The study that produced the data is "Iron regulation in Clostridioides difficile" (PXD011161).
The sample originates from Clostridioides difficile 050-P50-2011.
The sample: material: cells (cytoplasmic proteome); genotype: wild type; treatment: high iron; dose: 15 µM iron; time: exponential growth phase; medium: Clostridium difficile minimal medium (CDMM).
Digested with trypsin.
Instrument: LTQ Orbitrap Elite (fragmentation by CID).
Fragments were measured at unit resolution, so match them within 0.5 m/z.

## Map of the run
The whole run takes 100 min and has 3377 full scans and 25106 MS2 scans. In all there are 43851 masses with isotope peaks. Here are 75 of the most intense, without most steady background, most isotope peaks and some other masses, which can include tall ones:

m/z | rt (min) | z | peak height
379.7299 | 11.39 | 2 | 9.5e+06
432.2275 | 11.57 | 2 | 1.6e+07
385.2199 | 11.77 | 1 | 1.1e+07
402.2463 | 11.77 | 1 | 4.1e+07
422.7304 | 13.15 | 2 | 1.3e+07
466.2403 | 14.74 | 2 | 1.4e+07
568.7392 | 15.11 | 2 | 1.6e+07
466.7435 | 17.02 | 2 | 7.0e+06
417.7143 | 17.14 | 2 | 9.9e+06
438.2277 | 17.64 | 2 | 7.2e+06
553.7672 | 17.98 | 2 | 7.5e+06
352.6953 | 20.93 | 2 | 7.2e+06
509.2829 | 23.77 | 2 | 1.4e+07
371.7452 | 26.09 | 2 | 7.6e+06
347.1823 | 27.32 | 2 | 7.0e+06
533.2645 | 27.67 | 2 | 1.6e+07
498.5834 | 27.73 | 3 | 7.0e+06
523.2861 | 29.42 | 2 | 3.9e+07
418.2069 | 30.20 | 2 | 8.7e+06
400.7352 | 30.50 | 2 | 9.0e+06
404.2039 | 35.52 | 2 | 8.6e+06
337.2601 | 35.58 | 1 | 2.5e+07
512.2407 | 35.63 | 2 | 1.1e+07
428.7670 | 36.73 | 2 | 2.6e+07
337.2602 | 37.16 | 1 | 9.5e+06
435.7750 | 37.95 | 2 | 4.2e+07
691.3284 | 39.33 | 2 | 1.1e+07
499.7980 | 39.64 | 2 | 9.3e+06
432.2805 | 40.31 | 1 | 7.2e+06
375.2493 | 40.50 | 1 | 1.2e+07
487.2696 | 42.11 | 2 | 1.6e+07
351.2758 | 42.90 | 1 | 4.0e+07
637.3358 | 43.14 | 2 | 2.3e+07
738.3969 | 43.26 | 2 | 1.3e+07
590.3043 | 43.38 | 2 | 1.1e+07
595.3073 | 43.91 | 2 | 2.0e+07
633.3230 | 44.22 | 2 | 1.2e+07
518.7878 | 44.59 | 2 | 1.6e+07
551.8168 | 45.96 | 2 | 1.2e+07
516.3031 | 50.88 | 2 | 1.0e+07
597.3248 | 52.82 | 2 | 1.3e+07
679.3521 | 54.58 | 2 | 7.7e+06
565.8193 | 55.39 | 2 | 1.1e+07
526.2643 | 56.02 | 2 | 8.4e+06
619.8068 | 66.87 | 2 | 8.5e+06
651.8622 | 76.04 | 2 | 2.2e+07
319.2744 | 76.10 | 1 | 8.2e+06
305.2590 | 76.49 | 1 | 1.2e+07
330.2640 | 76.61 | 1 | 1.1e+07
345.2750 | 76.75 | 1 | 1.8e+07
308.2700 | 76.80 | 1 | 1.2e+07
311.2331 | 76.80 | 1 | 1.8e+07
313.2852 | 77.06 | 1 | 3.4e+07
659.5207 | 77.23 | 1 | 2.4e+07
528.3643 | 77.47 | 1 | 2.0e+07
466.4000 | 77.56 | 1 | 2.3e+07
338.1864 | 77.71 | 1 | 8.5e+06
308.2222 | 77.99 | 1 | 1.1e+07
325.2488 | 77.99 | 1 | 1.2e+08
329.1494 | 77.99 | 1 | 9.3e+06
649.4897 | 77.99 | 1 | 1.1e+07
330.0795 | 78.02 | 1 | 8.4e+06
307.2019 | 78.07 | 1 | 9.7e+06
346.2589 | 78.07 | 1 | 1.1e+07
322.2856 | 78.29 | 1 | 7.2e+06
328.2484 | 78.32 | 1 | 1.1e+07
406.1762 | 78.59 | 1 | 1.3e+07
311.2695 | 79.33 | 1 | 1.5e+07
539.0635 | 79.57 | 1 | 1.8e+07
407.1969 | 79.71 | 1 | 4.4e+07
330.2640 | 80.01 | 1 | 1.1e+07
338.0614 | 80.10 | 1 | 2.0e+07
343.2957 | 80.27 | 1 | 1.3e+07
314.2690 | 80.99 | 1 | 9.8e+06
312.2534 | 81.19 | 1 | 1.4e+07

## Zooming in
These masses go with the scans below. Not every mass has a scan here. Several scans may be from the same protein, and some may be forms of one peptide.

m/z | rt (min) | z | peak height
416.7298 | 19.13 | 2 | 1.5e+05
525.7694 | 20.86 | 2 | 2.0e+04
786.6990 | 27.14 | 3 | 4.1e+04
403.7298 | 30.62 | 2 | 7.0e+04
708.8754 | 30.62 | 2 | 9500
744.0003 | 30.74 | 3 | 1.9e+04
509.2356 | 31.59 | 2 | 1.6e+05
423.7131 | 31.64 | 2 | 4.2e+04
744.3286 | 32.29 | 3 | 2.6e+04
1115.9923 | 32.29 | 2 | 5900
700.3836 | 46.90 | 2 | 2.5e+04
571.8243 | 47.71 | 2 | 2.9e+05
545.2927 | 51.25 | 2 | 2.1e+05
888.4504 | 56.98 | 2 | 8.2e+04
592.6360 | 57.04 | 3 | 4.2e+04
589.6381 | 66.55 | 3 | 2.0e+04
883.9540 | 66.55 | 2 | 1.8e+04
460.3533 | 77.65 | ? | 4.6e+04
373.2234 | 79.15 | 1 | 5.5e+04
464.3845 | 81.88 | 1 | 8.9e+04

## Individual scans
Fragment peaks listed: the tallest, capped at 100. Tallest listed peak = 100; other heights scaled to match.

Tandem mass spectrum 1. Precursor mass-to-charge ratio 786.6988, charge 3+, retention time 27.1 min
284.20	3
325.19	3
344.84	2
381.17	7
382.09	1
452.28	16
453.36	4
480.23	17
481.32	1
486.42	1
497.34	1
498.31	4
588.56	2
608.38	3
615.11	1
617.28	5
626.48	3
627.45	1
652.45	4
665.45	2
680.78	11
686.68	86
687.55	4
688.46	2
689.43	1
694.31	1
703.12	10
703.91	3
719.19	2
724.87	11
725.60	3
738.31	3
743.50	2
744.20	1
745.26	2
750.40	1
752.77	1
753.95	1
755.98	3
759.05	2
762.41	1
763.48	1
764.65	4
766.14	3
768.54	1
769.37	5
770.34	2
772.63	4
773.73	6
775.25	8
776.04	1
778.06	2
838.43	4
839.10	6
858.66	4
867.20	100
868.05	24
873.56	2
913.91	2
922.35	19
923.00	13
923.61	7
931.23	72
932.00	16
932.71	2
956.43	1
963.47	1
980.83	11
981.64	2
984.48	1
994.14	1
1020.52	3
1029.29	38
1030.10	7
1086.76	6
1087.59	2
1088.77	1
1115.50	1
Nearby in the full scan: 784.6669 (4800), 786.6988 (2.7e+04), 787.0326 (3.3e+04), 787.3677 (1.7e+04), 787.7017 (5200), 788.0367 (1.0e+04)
Identified fragments: 652.45 is y13 2+; 703.12 is y14 2+ +T; 867.20 is y18 2+; 931.23 is y19 2+ +Q; 980.83 is y20 2+ +V; 1029.29 is y21 2+ +P; 686.68 is y21 3+; 1086.76 is y22 2+ +D; 724.87 is y22 3+; 498.31 is b5; 381.17 is b4-H2O; 480.23 is b5-H2O; 769.37 is b17-H2O 2+; 680.78 is y21-H2O 3+ or y21-NH3 3+; 922.35 is y19-H2O 2+ or y19-NH3 2+; 382.09 is b4-H2O isotope; 481.32 is b5-H2O isotope
Peptide candidates:
1) EGDPVQGDGVTAGSNNGDTTPNKK (firm, 99%)

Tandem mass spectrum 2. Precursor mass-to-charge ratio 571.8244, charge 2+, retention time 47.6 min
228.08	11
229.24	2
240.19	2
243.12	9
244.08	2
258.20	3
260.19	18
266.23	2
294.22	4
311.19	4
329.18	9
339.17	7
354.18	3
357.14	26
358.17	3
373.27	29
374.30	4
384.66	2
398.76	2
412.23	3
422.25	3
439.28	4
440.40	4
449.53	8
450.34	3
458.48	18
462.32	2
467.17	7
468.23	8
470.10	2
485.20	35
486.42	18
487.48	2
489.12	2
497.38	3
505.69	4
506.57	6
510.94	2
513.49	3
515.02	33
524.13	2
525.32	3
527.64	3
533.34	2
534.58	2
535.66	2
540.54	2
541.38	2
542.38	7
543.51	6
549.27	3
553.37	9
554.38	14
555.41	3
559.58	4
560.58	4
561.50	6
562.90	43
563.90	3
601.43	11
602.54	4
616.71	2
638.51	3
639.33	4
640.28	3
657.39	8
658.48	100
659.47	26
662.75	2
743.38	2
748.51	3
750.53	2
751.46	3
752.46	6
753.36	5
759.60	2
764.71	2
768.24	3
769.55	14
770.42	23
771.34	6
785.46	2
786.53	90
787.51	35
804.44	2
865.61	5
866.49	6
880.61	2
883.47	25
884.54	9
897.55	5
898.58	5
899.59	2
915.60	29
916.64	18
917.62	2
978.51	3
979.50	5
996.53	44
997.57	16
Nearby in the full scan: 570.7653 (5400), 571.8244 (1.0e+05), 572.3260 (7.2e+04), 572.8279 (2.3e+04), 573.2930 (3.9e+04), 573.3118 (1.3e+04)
Identified fragments: 260.19 is y2 +IK; 373.27 is y3 +I; 486.42 is y4 +I; 601.43 is y5 +D; 658.48 is y6 +G; 786.53 is y7 +Q; 915.60 is y8 +E; 458.48 is y8 2+; 515.02 is y9 2+ +L; 228.08 is b3 +GGL; 357.14 is b4 +E; 485.20 is b5 +Q; 542.38 is b6 +G; 657.39 is b7 +D; 770.42 is b8 +I; 883.47 is b9 +I; 996.53 is b10 +I; 243.12 is y2-NH3; 769.55 is y7-NH3; 897.55 is y8-H2O; 339.17 is b4-H2O; 467.17 is b5-H2O; 468.23 is b5-NH3; 525.32 is b6-NH3; 639.33 is b7-H2O; 752.46 is b8-H2O; 866.49 is b9-NH3; 978.51 is b10-H2O; 979.50 is b10-NH3; 329.18 is a4; 562.90 is prec-H2O 2+; 358.17 is b4 isotope; 374.30 is y3 isotope; 487.48 is y4 isotope; 602.54 is y5 isotope; 659.47 is y6 isotope; 771.34 is b8 isotope; 787.51 is y7 isotope; 884.54 is b9 isotope; 916.64 is y8 isotope; 997.57 is b10 isotope
Peptide candidates:
1) GGLEQGDIIIK (firm, 99%)

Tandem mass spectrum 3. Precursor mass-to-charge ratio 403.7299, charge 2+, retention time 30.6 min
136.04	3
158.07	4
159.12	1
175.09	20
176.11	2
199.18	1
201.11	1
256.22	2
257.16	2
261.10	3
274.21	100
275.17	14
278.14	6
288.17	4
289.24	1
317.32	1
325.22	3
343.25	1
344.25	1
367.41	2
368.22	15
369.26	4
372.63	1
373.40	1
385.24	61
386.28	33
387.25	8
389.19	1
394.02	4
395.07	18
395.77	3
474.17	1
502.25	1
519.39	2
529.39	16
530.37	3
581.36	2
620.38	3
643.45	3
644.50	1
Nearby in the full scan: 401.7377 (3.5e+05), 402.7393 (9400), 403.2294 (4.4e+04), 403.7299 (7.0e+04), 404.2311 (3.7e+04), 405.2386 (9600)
Identified fragments: no assignments
Peptide candidates: none found

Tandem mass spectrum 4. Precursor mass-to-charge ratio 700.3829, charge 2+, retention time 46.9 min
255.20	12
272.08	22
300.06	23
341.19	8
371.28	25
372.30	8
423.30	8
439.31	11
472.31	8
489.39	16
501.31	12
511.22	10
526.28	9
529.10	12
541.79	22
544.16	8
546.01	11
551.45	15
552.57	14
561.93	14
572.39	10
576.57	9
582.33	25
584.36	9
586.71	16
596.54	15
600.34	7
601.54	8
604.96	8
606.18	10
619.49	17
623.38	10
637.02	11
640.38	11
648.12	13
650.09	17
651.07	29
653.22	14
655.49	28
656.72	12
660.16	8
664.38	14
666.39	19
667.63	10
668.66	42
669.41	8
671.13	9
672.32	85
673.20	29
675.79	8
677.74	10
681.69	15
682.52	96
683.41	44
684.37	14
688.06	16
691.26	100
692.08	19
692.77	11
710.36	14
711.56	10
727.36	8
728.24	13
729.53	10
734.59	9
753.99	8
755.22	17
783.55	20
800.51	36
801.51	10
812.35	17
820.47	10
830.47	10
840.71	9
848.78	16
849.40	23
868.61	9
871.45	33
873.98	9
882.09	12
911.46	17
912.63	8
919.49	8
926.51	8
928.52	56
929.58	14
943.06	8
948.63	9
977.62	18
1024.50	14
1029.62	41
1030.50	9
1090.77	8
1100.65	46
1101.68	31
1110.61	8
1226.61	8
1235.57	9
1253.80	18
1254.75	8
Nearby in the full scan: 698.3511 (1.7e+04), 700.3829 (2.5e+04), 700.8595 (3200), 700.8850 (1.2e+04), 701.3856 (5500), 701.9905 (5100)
Identified fragments: 672.32 is y6; 800.51 is y7 +Q; 871.45 is y8 +A; 928.52 is y9 +G; 1029.62 is y10 +T; 1100.65 is y11 +A; 371.28 is b3 +WLA; 472.31 is b4 +T; 600.34 is b6 +GA; 926.51 is b9 +QPT; 1253.80 is b12 +EVV; 511.22 is b5-H2O; 582.33 is b6-H2O; 710.36 is b7-H2O; 501.31 is a5; 691.26 is prec-H2O 2+; 372.30 is b3 isotope; 673.20 is y6 isotope; 801.51 is y7 isotope; 929.58 is y9 isotope; 1030.50 is y10 isotope; 1101.68 is y11 isotope; 1254.75 is b12 isotope
Peptide candidates:
1) WLATGAQPTEVVK (firm, 99%)

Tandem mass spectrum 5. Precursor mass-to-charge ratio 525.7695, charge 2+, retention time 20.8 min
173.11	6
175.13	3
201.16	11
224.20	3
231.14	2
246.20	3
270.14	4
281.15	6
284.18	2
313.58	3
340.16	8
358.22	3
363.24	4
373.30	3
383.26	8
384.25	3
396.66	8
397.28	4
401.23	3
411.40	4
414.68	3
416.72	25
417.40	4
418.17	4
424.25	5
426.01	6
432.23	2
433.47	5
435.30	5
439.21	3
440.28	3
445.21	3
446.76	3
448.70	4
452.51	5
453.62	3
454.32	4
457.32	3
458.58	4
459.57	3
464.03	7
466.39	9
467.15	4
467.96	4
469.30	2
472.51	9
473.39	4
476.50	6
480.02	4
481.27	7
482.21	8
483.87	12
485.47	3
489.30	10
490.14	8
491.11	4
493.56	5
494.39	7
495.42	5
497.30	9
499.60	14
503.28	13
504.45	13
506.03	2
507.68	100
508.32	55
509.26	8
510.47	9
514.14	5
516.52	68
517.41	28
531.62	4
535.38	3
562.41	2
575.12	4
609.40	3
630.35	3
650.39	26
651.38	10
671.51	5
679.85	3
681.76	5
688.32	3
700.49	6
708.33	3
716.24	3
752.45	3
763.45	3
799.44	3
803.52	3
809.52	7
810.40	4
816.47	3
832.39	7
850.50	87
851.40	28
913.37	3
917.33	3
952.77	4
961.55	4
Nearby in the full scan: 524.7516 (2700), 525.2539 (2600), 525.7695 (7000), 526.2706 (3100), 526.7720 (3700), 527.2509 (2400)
Identified fragments: 363.24 is y3 +SEK; 535.38 is y5 +TA; 650.39 is y6 +D; 763.45 is y7 +I; 850.50 is y8 +S; 201.16 is b2 +VT; 401.23 is b4 +SI; 270.14 is b3-H2O; 383.26 is b4-H2O; 173.11 is a2; 651.38 is y6 isotope; 851.40 is y8 isotope
Peptide candidates:
1) VTSIDTASEK (fair, 80%)

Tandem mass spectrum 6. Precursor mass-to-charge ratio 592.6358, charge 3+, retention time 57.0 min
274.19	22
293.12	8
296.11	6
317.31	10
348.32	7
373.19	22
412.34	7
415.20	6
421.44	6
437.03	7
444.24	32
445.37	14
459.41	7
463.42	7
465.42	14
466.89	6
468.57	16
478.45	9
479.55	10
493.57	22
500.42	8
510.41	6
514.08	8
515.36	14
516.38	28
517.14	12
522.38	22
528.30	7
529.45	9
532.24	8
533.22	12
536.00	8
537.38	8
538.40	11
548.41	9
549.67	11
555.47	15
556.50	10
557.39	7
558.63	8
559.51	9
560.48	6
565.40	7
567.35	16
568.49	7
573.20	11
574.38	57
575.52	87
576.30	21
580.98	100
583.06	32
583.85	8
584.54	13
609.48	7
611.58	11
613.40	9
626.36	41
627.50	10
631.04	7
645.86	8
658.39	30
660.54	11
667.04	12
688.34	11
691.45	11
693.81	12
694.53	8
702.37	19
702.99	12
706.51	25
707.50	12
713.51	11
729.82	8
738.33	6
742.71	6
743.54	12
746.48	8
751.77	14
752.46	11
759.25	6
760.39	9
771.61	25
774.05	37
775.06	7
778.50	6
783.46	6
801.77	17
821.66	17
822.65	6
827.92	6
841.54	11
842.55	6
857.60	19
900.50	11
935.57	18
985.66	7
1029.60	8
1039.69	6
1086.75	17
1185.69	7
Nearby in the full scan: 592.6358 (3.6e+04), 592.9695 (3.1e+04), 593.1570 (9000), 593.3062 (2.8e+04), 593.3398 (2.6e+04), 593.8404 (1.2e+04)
Identified fragments: 274.19 is y2 +VR; 373.19 is y3 +V; 444.24 is y4 +A; 706.51 is y6 +DF; 821.66 is y7 +D; 935.57 is y8 +N; 468.57 is y8 2+; 532.24 is y9 2+ +Q; 575.52 is y10 2+ +S; 611.58 is y11 2+ +A; 555.47 is b5; 626.36 is b6 +A; 713.51 is b7 +S; 841.54 is b8 +Q; 421.44 is b8 2+; 478.45 is b9 2+ +N; 536.00 is b10 2+ +D; 1185.69 is b11 +D; 667.04 is b12 2+ +F; 702.37 is b13 2+ +A; 801.77 is b15 2+ +VV; 574.38 is y5-NH3; 537.38 is b5-H2O; 609.48 is b6-NH3; 412.34 is b8-H2O 2+; 627.50 is b6 isotope; 707.50 is y6 isotope; 822.65 is y7 isotope; 842.55 is b8 isotope
Peptide candidates:
1) QIVDVASQNDDFAVVR (firm, 99%)

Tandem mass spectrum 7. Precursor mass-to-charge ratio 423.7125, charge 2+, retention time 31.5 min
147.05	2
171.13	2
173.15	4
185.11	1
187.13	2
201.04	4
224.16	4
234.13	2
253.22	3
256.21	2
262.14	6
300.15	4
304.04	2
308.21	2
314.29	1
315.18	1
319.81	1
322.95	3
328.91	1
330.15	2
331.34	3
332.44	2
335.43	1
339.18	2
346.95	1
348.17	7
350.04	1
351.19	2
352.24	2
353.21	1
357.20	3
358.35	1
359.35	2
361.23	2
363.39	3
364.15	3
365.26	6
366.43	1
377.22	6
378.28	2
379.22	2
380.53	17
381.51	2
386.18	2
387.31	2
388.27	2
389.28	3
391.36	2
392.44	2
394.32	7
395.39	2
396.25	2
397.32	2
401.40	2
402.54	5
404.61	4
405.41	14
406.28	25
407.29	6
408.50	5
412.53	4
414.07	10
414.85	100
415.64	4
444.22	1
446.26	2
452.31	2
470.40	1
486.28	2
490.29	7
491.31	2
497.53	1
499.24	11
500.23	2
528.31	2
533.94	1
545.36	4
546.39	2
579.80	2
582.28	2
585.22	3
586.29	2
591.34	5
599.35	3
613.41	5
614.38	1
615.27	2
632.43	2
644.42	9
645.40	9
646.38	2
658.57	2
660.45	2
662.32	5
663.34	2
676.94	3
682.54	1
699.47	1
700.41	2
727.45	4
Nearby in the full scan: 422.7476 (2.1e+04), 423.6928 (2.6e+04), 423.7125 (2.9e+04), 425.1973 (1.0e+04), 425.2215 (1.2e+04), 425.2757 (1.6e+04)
Identified fragments: no assignments
Peptide candidates: no peptide assigned

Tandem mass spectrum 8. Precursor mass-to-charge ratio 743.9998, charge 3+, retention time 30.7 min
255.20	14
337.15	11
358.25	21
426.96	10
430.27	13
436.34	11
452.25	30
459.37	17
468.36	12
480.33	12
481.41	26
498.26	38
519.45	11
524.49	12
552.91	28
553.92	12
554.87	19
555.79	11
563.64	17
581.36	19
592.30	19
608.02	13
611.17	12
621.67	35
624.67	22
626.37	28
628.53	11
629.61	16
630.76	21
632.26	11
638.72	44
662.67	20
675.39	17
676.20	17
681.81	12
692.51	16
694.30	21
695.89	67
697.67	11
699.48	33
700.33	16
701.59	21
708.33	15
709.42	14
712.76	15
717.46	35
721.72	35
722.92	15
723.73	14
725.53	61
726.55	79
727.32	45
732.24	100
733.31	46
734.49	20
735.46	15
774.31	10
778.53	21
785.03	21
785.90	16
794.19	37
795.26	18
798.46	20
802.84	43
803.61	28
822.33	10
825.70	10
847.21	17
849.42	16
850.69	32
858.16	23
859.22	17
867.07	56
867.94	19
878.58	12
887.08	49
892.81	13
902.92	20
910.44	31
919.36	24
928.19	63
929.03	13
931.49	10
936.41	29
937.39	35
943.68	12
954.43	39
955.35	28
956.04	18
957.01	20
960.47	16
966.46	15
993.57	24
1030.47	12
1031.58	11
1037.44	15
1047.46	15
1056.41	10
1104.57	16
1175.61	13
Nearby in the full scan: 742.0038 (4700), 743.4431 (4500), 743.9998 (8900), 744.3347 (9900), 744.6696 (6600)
Compared with scan 1, this peptide measures about 128.10 Da lighter. Shared peaks include scan 1's b5. Moved by the same mass, divided by the ion's charge: that scan's y14 2+ to 638.72 (y13 2+ here), y18 2+ to 802.84 (y17 2+ here), y19 2+ to 867.07 (y18 2+ here).
Identified fragments: 358.25 is y3 +PNK; 459.37 is y4 +T; 675.39 is y6 +DT; 732.24 is y7 +G; 960.47 is y9 +NN; 1047.46 is y10 +S; 1104.57 is y11 +G; 552.91 is y11 2+; 1175.61 is y12 +A; 638.72 is y13 2+ +T; 774.31 is y16 2+ +DGV; 802.84 is y17 2+ +G; 867.07 is y18 2+ +Q; 498.26 is b5; 626.37 is b6 +Q; 798.46 is b8 +GD; 954.43 is b10 +GV; 592.30 is b13 2+ +TAG; 778.53 is b17 2+; 928.19 is b20-H2O 2+; 937.39 is b20 2+ or b10-NH3; 733.31 is y7 isotope; 955.35 is b10 isotope
Peptide candidates:
1) EGDPVQGDGVTAGSNNGDTTPNK (firm, 99%)

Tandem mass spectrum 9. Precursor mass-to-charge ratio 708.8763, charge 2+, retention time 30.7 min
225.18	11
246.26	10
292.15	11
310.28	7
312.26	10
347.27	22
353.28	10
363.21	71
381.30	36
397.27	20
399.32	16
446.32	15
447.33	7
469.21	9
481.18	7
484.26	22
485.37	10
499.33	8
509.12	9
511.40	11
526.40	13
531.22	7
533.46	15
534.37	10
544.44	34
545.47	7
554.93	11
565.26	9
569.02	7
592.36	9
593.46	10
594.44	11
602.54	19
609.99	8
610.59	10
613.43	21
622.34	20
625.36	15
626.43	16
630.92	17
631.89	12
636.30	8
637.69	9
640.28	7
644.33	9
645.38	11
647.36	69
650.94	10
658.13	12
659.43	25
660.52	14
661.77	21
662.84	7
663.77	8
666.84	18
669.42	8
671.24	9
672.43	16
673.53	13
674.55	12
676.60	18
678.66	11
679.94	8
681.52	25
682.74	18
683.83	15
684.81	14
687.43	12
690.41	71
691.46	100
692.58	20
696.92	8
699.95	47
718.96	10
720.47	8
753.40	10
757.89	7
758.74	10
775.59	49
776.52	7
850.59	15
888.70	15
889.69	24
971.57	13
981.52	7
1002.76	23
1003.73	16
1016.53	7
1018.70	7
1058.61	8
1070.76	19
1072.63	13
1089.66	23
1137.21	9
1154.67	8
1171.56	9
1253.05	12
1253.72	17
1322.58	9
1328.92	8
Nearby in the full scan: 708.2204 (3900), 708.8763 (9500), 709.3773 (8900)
Identified fragments: 246.26 is y2 +VK; 347.27 is y3 +T; 446.32 is y4 +V; 533.46 is y5 +S; 647.36 is y6 +N; 775.59 is y7 +Q; 888.70 is y8 +L; 1002.76 is y9 +N; 1089.66 is y10 +S; 602.54 is y11 2+ +N; 659.43 is y12 2+ +N; 971.57 is b9; 1070.76 is b10 +V; 1171.56 is b11 +T; 310.28 is b3-H2O; 397.27 is b4-H2O; 511.40 is b5-H2O; 625.36 is b6-NH3; 753.40 is b7-NH3; 1154.67 is b11-NH3; 1253.72 is b12-NH3; 699.95 is prec-H2O 2+; 776.52 is y7 isotope; 1003.73 is y9 isotope
Peptide candidates:
1) VNNSNLQNSVTVK (firm, 99%)

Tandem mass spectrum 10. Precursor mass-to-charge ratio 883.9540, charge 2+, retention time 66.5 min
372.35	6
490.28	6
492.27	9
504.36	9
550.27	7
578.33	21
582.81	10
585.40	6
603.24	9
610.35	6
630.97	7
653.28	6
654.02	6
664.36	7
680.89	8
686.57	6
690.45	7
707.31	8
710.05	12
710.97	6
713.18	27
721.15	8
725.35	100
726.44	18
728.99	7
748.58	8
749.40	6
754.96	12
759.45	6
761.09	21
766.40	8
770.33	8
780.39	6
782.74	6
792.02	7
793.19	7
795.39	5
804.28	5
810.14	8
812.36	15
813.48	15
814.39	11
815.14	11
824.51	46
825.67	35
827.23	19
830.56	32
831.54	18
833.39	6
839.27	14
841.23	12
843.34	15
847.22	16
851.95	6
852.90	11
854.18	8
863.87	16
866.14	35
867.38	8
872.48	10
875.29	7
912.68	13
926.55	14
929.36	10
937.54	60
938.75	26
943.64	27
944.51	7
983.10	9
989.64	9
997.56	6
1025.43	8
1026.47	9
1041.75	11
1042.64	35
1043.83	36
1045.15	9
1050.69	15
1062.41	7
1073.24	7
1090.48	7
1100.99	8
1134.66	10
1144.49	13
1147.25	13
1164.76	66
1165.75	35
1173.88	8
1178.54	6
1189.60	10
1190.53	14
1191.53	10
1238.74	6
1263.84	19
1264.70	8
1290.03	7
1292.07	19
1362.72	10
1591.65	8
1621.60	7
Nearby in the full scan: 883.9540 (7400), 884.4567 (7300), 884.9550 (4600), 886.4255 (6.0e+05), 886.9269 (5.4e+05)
Identified fragments: 578.33 is y5; 725.35 is y6 +F; 824.51 is y7 +V; 937.54 is y8 +L; 1050.69 is y9 +I; 1164.76 is y10 +N; 582.81 is y10 2+; 1263.84 is y11 +V; 770.33 is y13 2+ +QM[Oxidation]; 504.36 is b4; 603.24 is b5 +V; 830.56 is b7 +NI; 943.64 is b8 +L; 1042.64 is b9 +V; 1189.60 is b10 +F; 372.35 is y3-H2O; 585.40 is b5-H2O; 812.36 is b7-H2O; 926.55 is b8-NH3; 726.44 is y6 isotope; 831.54 is b7 isotope; 944.51 is b8 isotope; 1165.75 is y10 isotope; 1264.70 is y11 isotope
Peptide candidates:
1) IDQM[Oxidation]VNILVFSTDQK (firm, 99%)

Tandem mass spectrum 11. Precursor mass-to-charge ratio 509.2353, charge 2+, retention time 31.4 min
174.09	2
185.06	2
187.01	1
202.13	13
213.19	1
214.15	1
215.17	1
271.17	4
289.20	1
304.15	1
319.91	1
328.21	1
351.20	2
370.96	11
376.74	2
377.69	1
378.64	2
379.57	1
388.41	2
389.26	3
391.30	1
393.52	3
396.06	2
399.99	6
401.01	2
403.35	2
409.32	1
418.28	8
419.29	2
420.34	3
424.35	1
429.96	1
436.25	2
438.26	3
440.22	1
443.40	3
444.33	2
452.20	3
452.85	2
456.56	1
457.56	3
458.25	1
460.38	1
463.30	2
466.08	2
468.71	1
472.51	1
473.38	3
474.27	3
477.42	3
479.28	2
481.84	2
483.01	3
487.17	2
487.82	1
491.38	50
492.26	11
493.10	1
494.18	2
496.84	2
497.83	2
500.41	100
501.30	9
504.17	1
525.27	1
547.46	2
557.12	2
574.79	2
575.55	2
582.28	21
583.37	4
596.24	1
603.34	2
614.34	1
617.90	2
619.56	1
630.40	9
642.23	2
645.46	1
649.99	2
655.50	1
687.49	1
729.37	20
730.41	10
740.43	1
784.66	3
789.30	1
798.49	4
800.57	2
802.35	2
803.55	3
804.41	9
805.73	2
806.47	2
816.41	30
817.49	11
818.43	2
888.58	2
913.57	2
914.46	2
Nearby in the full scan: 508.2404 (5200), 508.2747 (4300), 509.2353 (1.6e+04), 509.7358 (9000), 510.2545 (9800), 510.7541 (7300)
Identified fragments: 438.26 is y4; 582.28 is y6 +GS; 729.37 is y7 +F; 816.41 is y8 +S; 452.20 is y9 2+ +S; 202.13 is b2 +NS; 436.25 is b4 +SF; 798.49 is y8-H2O; 185.06 is b2-NH3; 271.17 is b3-H2O; 418.28 is b4-H2O; 500.41 is prec-H2O 2+; 419.29 is b4-H2O isotope; 583.37 is y6 isotope; 730.41 is y7 isotope; 817.49 is y8 isotope
Peptide candidates:
1) NSSFGSSGFK (firm, 99%)

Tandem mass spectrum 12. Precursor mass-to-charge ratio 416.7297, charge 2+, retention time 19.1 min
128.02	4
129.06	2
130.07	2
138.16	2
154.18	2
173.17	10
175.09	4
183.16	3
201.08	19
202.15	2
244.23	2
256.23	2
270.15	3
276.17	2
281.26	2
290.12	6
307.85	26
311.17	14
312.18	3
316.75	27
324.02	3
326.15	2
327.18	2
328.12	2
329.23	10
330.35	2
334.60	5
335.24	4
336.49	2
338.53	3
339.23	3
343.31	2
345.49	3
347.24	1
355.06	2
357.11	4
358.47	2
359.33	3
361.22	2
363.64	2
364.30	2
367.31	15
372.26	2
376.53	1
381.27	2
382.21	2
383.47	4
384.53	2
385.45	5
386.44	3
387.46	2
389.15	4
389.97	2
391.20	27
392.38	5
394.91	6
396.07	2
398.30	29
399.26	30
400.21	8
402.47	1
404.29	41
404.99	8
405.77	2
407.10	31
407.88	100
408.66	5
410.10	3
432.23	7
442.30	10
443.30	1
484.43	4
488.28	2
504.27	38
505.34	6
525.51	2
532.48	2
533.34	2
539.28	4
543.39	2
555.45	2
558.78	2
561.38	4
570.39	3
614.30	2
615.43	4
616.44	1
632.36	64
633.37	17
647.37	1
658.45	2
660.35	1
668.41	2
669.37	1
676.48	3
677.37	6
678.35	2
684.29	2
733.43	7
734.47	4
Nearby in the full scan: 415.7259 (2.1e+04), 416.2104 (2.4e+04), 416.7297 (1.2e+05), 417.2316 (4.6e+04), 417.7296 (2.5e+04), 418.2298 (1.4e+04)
Identified fragments: 175.09 is y1 +R; 391.20 is y3 +ES; 504.27 is y4 +L; 632.36 is y5 +K; 316.75 is y5 2+; 201.08 is b2 +EA; 329.23 is b3 +K; 442.30 is b4 +L; 307.85 is y5-H2O 2+; 183.16 is b2-H2O; 311.17 is b3-H2O; 173.17 is a2; 407.88 is prec-H2O 2+; 392.38 is y3 isotope; 443.30 is b4 isotope; 505.34 is y4 isotope; 633.37 is y5 isotope
Peptide candidates:
1) EAKLESR (fair, 75%)
2) LSQEISR (speculative, 5%)
The fragments do not clearly separate these candidates.

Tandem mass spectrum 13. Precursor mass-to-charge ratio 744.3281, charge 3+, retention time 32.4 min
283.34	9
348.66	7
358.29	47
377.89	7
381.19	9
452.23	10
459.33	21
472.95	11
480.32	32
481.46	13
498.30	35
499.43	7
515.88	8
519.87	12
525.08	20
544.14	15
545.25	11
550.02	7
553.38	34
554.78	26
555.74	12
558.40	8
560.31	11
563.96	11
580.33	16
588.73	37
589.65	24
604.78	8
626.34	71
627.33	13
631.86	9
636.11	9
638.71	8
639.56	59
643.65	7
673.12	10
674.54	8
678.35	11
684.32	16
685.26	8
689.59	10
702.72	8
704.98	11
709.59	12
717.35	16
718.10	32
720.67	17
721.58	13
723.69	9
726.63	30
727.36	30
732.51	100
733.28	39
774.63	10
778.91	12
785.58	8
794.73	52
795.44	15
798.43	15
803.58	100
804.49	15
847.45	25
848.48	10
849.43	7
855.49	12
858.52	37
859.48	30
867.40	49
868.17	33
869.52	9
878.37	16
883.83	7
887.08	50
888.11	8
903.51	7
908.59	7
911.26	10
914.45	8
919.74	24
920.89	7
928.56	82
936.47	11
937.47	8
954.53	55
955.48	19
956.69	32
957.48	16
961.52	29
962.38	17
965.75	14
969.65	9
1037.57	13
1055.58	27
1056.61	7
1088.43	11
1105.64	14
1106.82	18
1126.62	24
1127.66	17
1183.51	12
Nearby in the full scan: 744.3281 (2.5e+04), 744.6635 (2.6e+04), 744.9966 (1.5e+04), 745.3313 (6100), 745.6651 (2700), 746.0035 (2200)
Compared with scan 8, the neutral mass is about 0.98 Da heavier. Shared peaks include scan 8's b8, b10, b17 2+, y3, y4, y7, y11 2+ and y18 2+.
Identified fragments: 358.29 is y3 +PNK; 459.33 is y4 +T; 560.31 is y5 +T; 732.51 is y7 +GD; 847.45 is y8 +N[Deamidated]; 961.52 is y9 +N; 1105.64 is y11 +GS; 553.38 is y11 2+; 588.73 is y12 2+ +A; 639.56 is y13 2+ +T; 717.35 is y15 2+ +GV; 803.58 is y17 2+ +GD; 867.40 is y18 2+ +Q; 965.75 is y20 2+ +PV; 498.30 is b5; 626.34 is b6 +Q; 798.43 is b8 +GD; 855.49 is b9 +G; 954.53 is b10 +V; 1055.58 is b11 +T; 1126.62 is b12 +A; 563.96 is b12 2+; 636.11 is b14 2+ +GS; 778.91 is b17 2+ +NN[Deamidated]G; 887.08 is b19 2+ +DT; 381.19 is b4-H2O; 480.32 is b5-H2O; 936.47 is b10-H2O; 1037.57 is b11-H2O; 928.56 is b20-H2O 2+; 481.46 is b5-H2O isotope; 499.43 is b5 isotope; 627.33 is b6 isotope; 848.48 is y8 isotope; 955.48 is b10 isotope; 962.38 is y9 isotope; 1056.61 is b11 isotope; 1127.66 is b12 isotope
Peptide candidates:
1) EGDPVQGDGVTAGSNN[Deamidated]GDTTPNK (good, 95%)

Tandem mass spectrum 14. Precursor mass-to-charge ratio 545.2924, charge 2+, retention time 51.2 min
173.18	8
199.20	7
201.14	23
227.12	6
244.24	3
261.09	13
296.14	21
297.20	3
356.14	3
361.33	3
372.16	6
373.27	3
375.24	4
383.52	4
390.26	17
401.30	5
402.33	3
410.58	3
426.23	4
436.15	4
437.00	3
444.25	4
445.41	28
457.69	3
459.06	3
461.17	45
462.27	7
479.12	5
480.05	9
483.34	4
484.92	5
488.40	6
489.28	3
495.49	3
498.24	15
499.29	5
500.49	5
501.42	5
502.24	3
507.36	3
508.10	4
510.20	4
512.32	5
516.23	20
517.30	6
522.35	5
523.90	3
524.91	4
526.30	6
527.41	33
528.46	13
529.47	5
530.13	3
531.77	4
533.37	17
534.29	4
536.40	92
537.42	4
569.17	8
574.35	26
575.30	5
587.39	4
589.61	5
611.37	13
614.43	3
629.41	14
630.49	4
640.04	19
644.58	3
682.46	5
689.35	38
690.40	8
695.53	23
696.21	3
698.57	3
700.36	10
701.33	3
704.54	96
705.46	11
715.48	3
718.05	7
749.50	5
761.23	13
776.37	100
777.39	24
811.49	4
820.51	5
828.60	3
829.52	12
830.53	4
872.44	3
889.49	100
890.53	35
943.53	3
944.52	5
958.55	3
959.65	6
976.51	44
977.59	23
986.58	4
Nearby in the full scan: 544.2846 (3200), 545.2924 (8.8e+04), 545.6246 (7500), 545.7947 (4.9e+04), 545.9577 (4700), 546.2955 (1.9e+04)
Identified fragments: 261.09 is y2 +NK; 390.26 is y3 +E; 461.17 is y4 +A; 574.35 is y5 +I; 689.35 is y6 +D; 776.37 is y7 +S; 889.49 is y8 +L; 445.41 is y8 2+; 976.51 is y9 +S; 201.14 is b2 +IS; 401.30 is b4 +LS; 516.23 is b5 +D; 629.41 is b6 +I; 700.36 is b7 +A; 829.52 is b8 +E; 943.53 is b9 +N; 372.16 is y3-H2O; 444.25 is y4-NH3; 872.44 is y8-NH3; 958.55 is y9-H2O; 296.14 is b3-H2O; 498.24 is b5-H2O; 611.37 is b6-H2O; 682.46 is b7-H2O; 811.49 is b8-H2O; 173.18 is a2; 536.40 is prec-H2O 2+; 462.27 is y4 isotope; 499.29 is b5-H2O isotope; 517.30 is b5 isotope; 575.30 is y5 isotope; 630.49 is b6 isotope; 690.40 is y6 isotope; 701.33 is b7 isotope; 777.39 is y7 isotope; 830.53 is b8 isotope; 890.53 is y8 isotope; 977.59 is y9 isotope
Peptide candidates:
1) ISLSDIAENK (firm, 99%)

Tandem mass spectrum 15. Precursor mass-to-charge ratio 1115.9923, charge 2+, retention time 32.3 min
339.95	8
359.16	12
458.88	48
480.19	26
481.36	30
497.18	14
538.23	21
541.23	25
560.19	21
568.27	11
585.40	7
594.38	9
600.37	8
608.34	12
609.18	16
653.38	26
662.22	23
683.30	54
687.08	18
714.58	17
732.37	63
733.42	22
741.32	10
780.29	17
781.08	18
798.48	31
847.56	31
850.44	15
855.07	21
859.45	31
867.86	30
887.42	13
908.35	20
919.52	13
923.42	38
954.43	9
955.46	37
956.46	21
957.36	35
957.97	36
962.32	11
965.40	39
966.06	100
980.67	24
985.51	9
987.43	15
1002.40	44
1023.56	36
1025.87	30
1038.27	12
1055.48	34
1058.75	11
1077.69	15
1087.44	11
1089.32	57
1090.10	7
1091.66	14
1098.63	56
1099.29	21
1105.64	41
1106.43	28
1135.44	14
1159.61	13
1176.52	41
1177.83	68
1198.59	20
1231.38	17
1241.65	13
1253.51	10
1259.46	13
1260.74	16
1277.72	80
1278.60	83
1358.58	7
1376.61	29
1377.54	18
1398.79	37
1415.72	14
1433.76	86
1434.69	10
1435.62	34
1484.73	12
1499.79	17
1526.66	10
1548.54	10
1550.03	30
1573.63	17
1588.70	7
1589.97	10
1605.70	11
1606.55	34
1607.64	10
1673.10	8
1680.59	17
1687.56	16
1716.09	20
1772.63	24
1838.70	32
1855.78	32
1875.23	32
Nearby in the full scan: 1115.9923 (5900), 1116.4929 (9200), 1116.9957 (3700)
Same neutral mass as scan 13, at another charge and at about the same time. Shared peaks include scan 13's b10, b11, y5, y7, y8, y11, y18 2+ and y20 2+.
Identified fragments: 560.19 is y5; 732.37 is y7 +GD; 847.56 is y8 +N[Deamidated]; 1105.64 is y11 +GSN; 1176.52 is y12 +A; 1277.72 is y13 +T; 1376.61 is y14 +V; 1433.76 is y15 +G; 1548.54 is y16 +D; 1605.70 is y17 +G; 867.86 is y18 2+ +Q; 965.40 is y20 2+ +PV; 683.30 is b7; 798.48 is b8 +D; 954.43 is b10 +GV; 1055.48 is b11 +T; 1499.79 is b16; 1772.63 is b19 +GDT; 1087.44 is y11-H2O; 1358.58 is y14-H2O; 1415.72 is y15-H2O; 1588.70 is y17-NH3; 480.19 is b5-H2O; 608.34 is b6-H2O; 609.18 is b6-NH3; 780.29 is b8-H2O; 1253.51 is b14-NH3; 1855.78 is b20-H2O; 733.42 is y7 isotope; 1377.54 is y14 isotope; 1434.69 is y15 isotope
Peptide candidates:
1) EGDPVQGDGVTAGSNN[Deamidated]GDTTPNK (good, 95%)

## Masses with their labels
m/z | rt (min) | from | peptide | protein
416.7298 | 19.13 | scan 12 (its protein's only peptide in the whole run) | EAKLESR (uncertain) | Plasmid-related protein (A0AAX3GVF4), if the peptide is right (rests on one peptide)
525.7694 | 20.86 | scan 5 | VTSIDTASEK (uncertain) | yloB, if the peptide is right
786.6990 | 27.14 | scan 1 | EGDPVQGDGVTAGSNNGDTTPNKK | ABC transporter permease (A0A031WCB6)
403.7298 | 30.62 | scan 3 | unknown | -
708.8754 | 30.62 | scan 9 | VNNSNLQNSVTVK | OmpA family protein (A0A9P3TZI3)
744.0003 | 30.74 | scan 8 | EGDPVQGDGVTAGSNNGDTTPNK | ABC transporter permease (A0A031WCB6)
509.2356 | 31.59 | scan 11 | NSSFGSSGFK | ABC transporter permease (A0A031WCB6)
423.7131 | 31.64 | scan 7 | unknown | -
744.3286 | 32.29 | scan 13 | EGDPVQGDGVTAGSNN[Deamidated]GDTTPNK | ABC transporter permease (A0A031WCB6)
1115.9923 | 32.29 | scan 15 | EGDPVQGDGVTAGSNN[Deamidated]GDTTPNK | ABC transporter permease (A0A031WCB6)
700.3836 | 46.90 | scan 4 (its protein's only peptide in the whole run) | WLATGAQPTEVVK | rpsP (rests on one peptide)
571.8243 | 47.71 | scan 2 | GGLEQGDIIIK | ABC transporter permease (A0A031WCB6)
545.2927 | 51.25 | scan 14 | ISLSDIAENK | ABC transporter permease (A0A031WCB6)
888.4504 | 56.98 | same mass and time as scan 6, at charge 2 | QIVDVASQNDDFAVVR | ABC transporter permease (A0A031WCB6)
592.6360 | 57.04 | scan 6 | QIVDVASQNDDFAVVR | ABC transporter permease (A0A031WCB6)
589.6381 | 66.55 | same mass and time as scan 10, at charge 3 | IDQM[Oxidation]VNILVFSTDQK | ABC transporter permease (A0A031WCB6)
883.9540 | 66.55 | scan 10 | IDQM[Oxidation]VNILVFSTDQK | ABC transporter permease (A0A031WCB6)
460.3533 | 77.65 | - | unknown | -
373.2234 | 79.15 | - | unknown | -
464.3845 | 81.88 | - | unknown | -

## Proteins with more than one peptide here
- Scans 1, 2, 6, 8, 10, 11, 13, 14 and 15: 7 peptides of ABC transporter permease (BN1095_340295, A0A031WCB6). These scans cover residues 24-33, 160-169, 244-258, 343-369 and 377-400 of its 409 residues.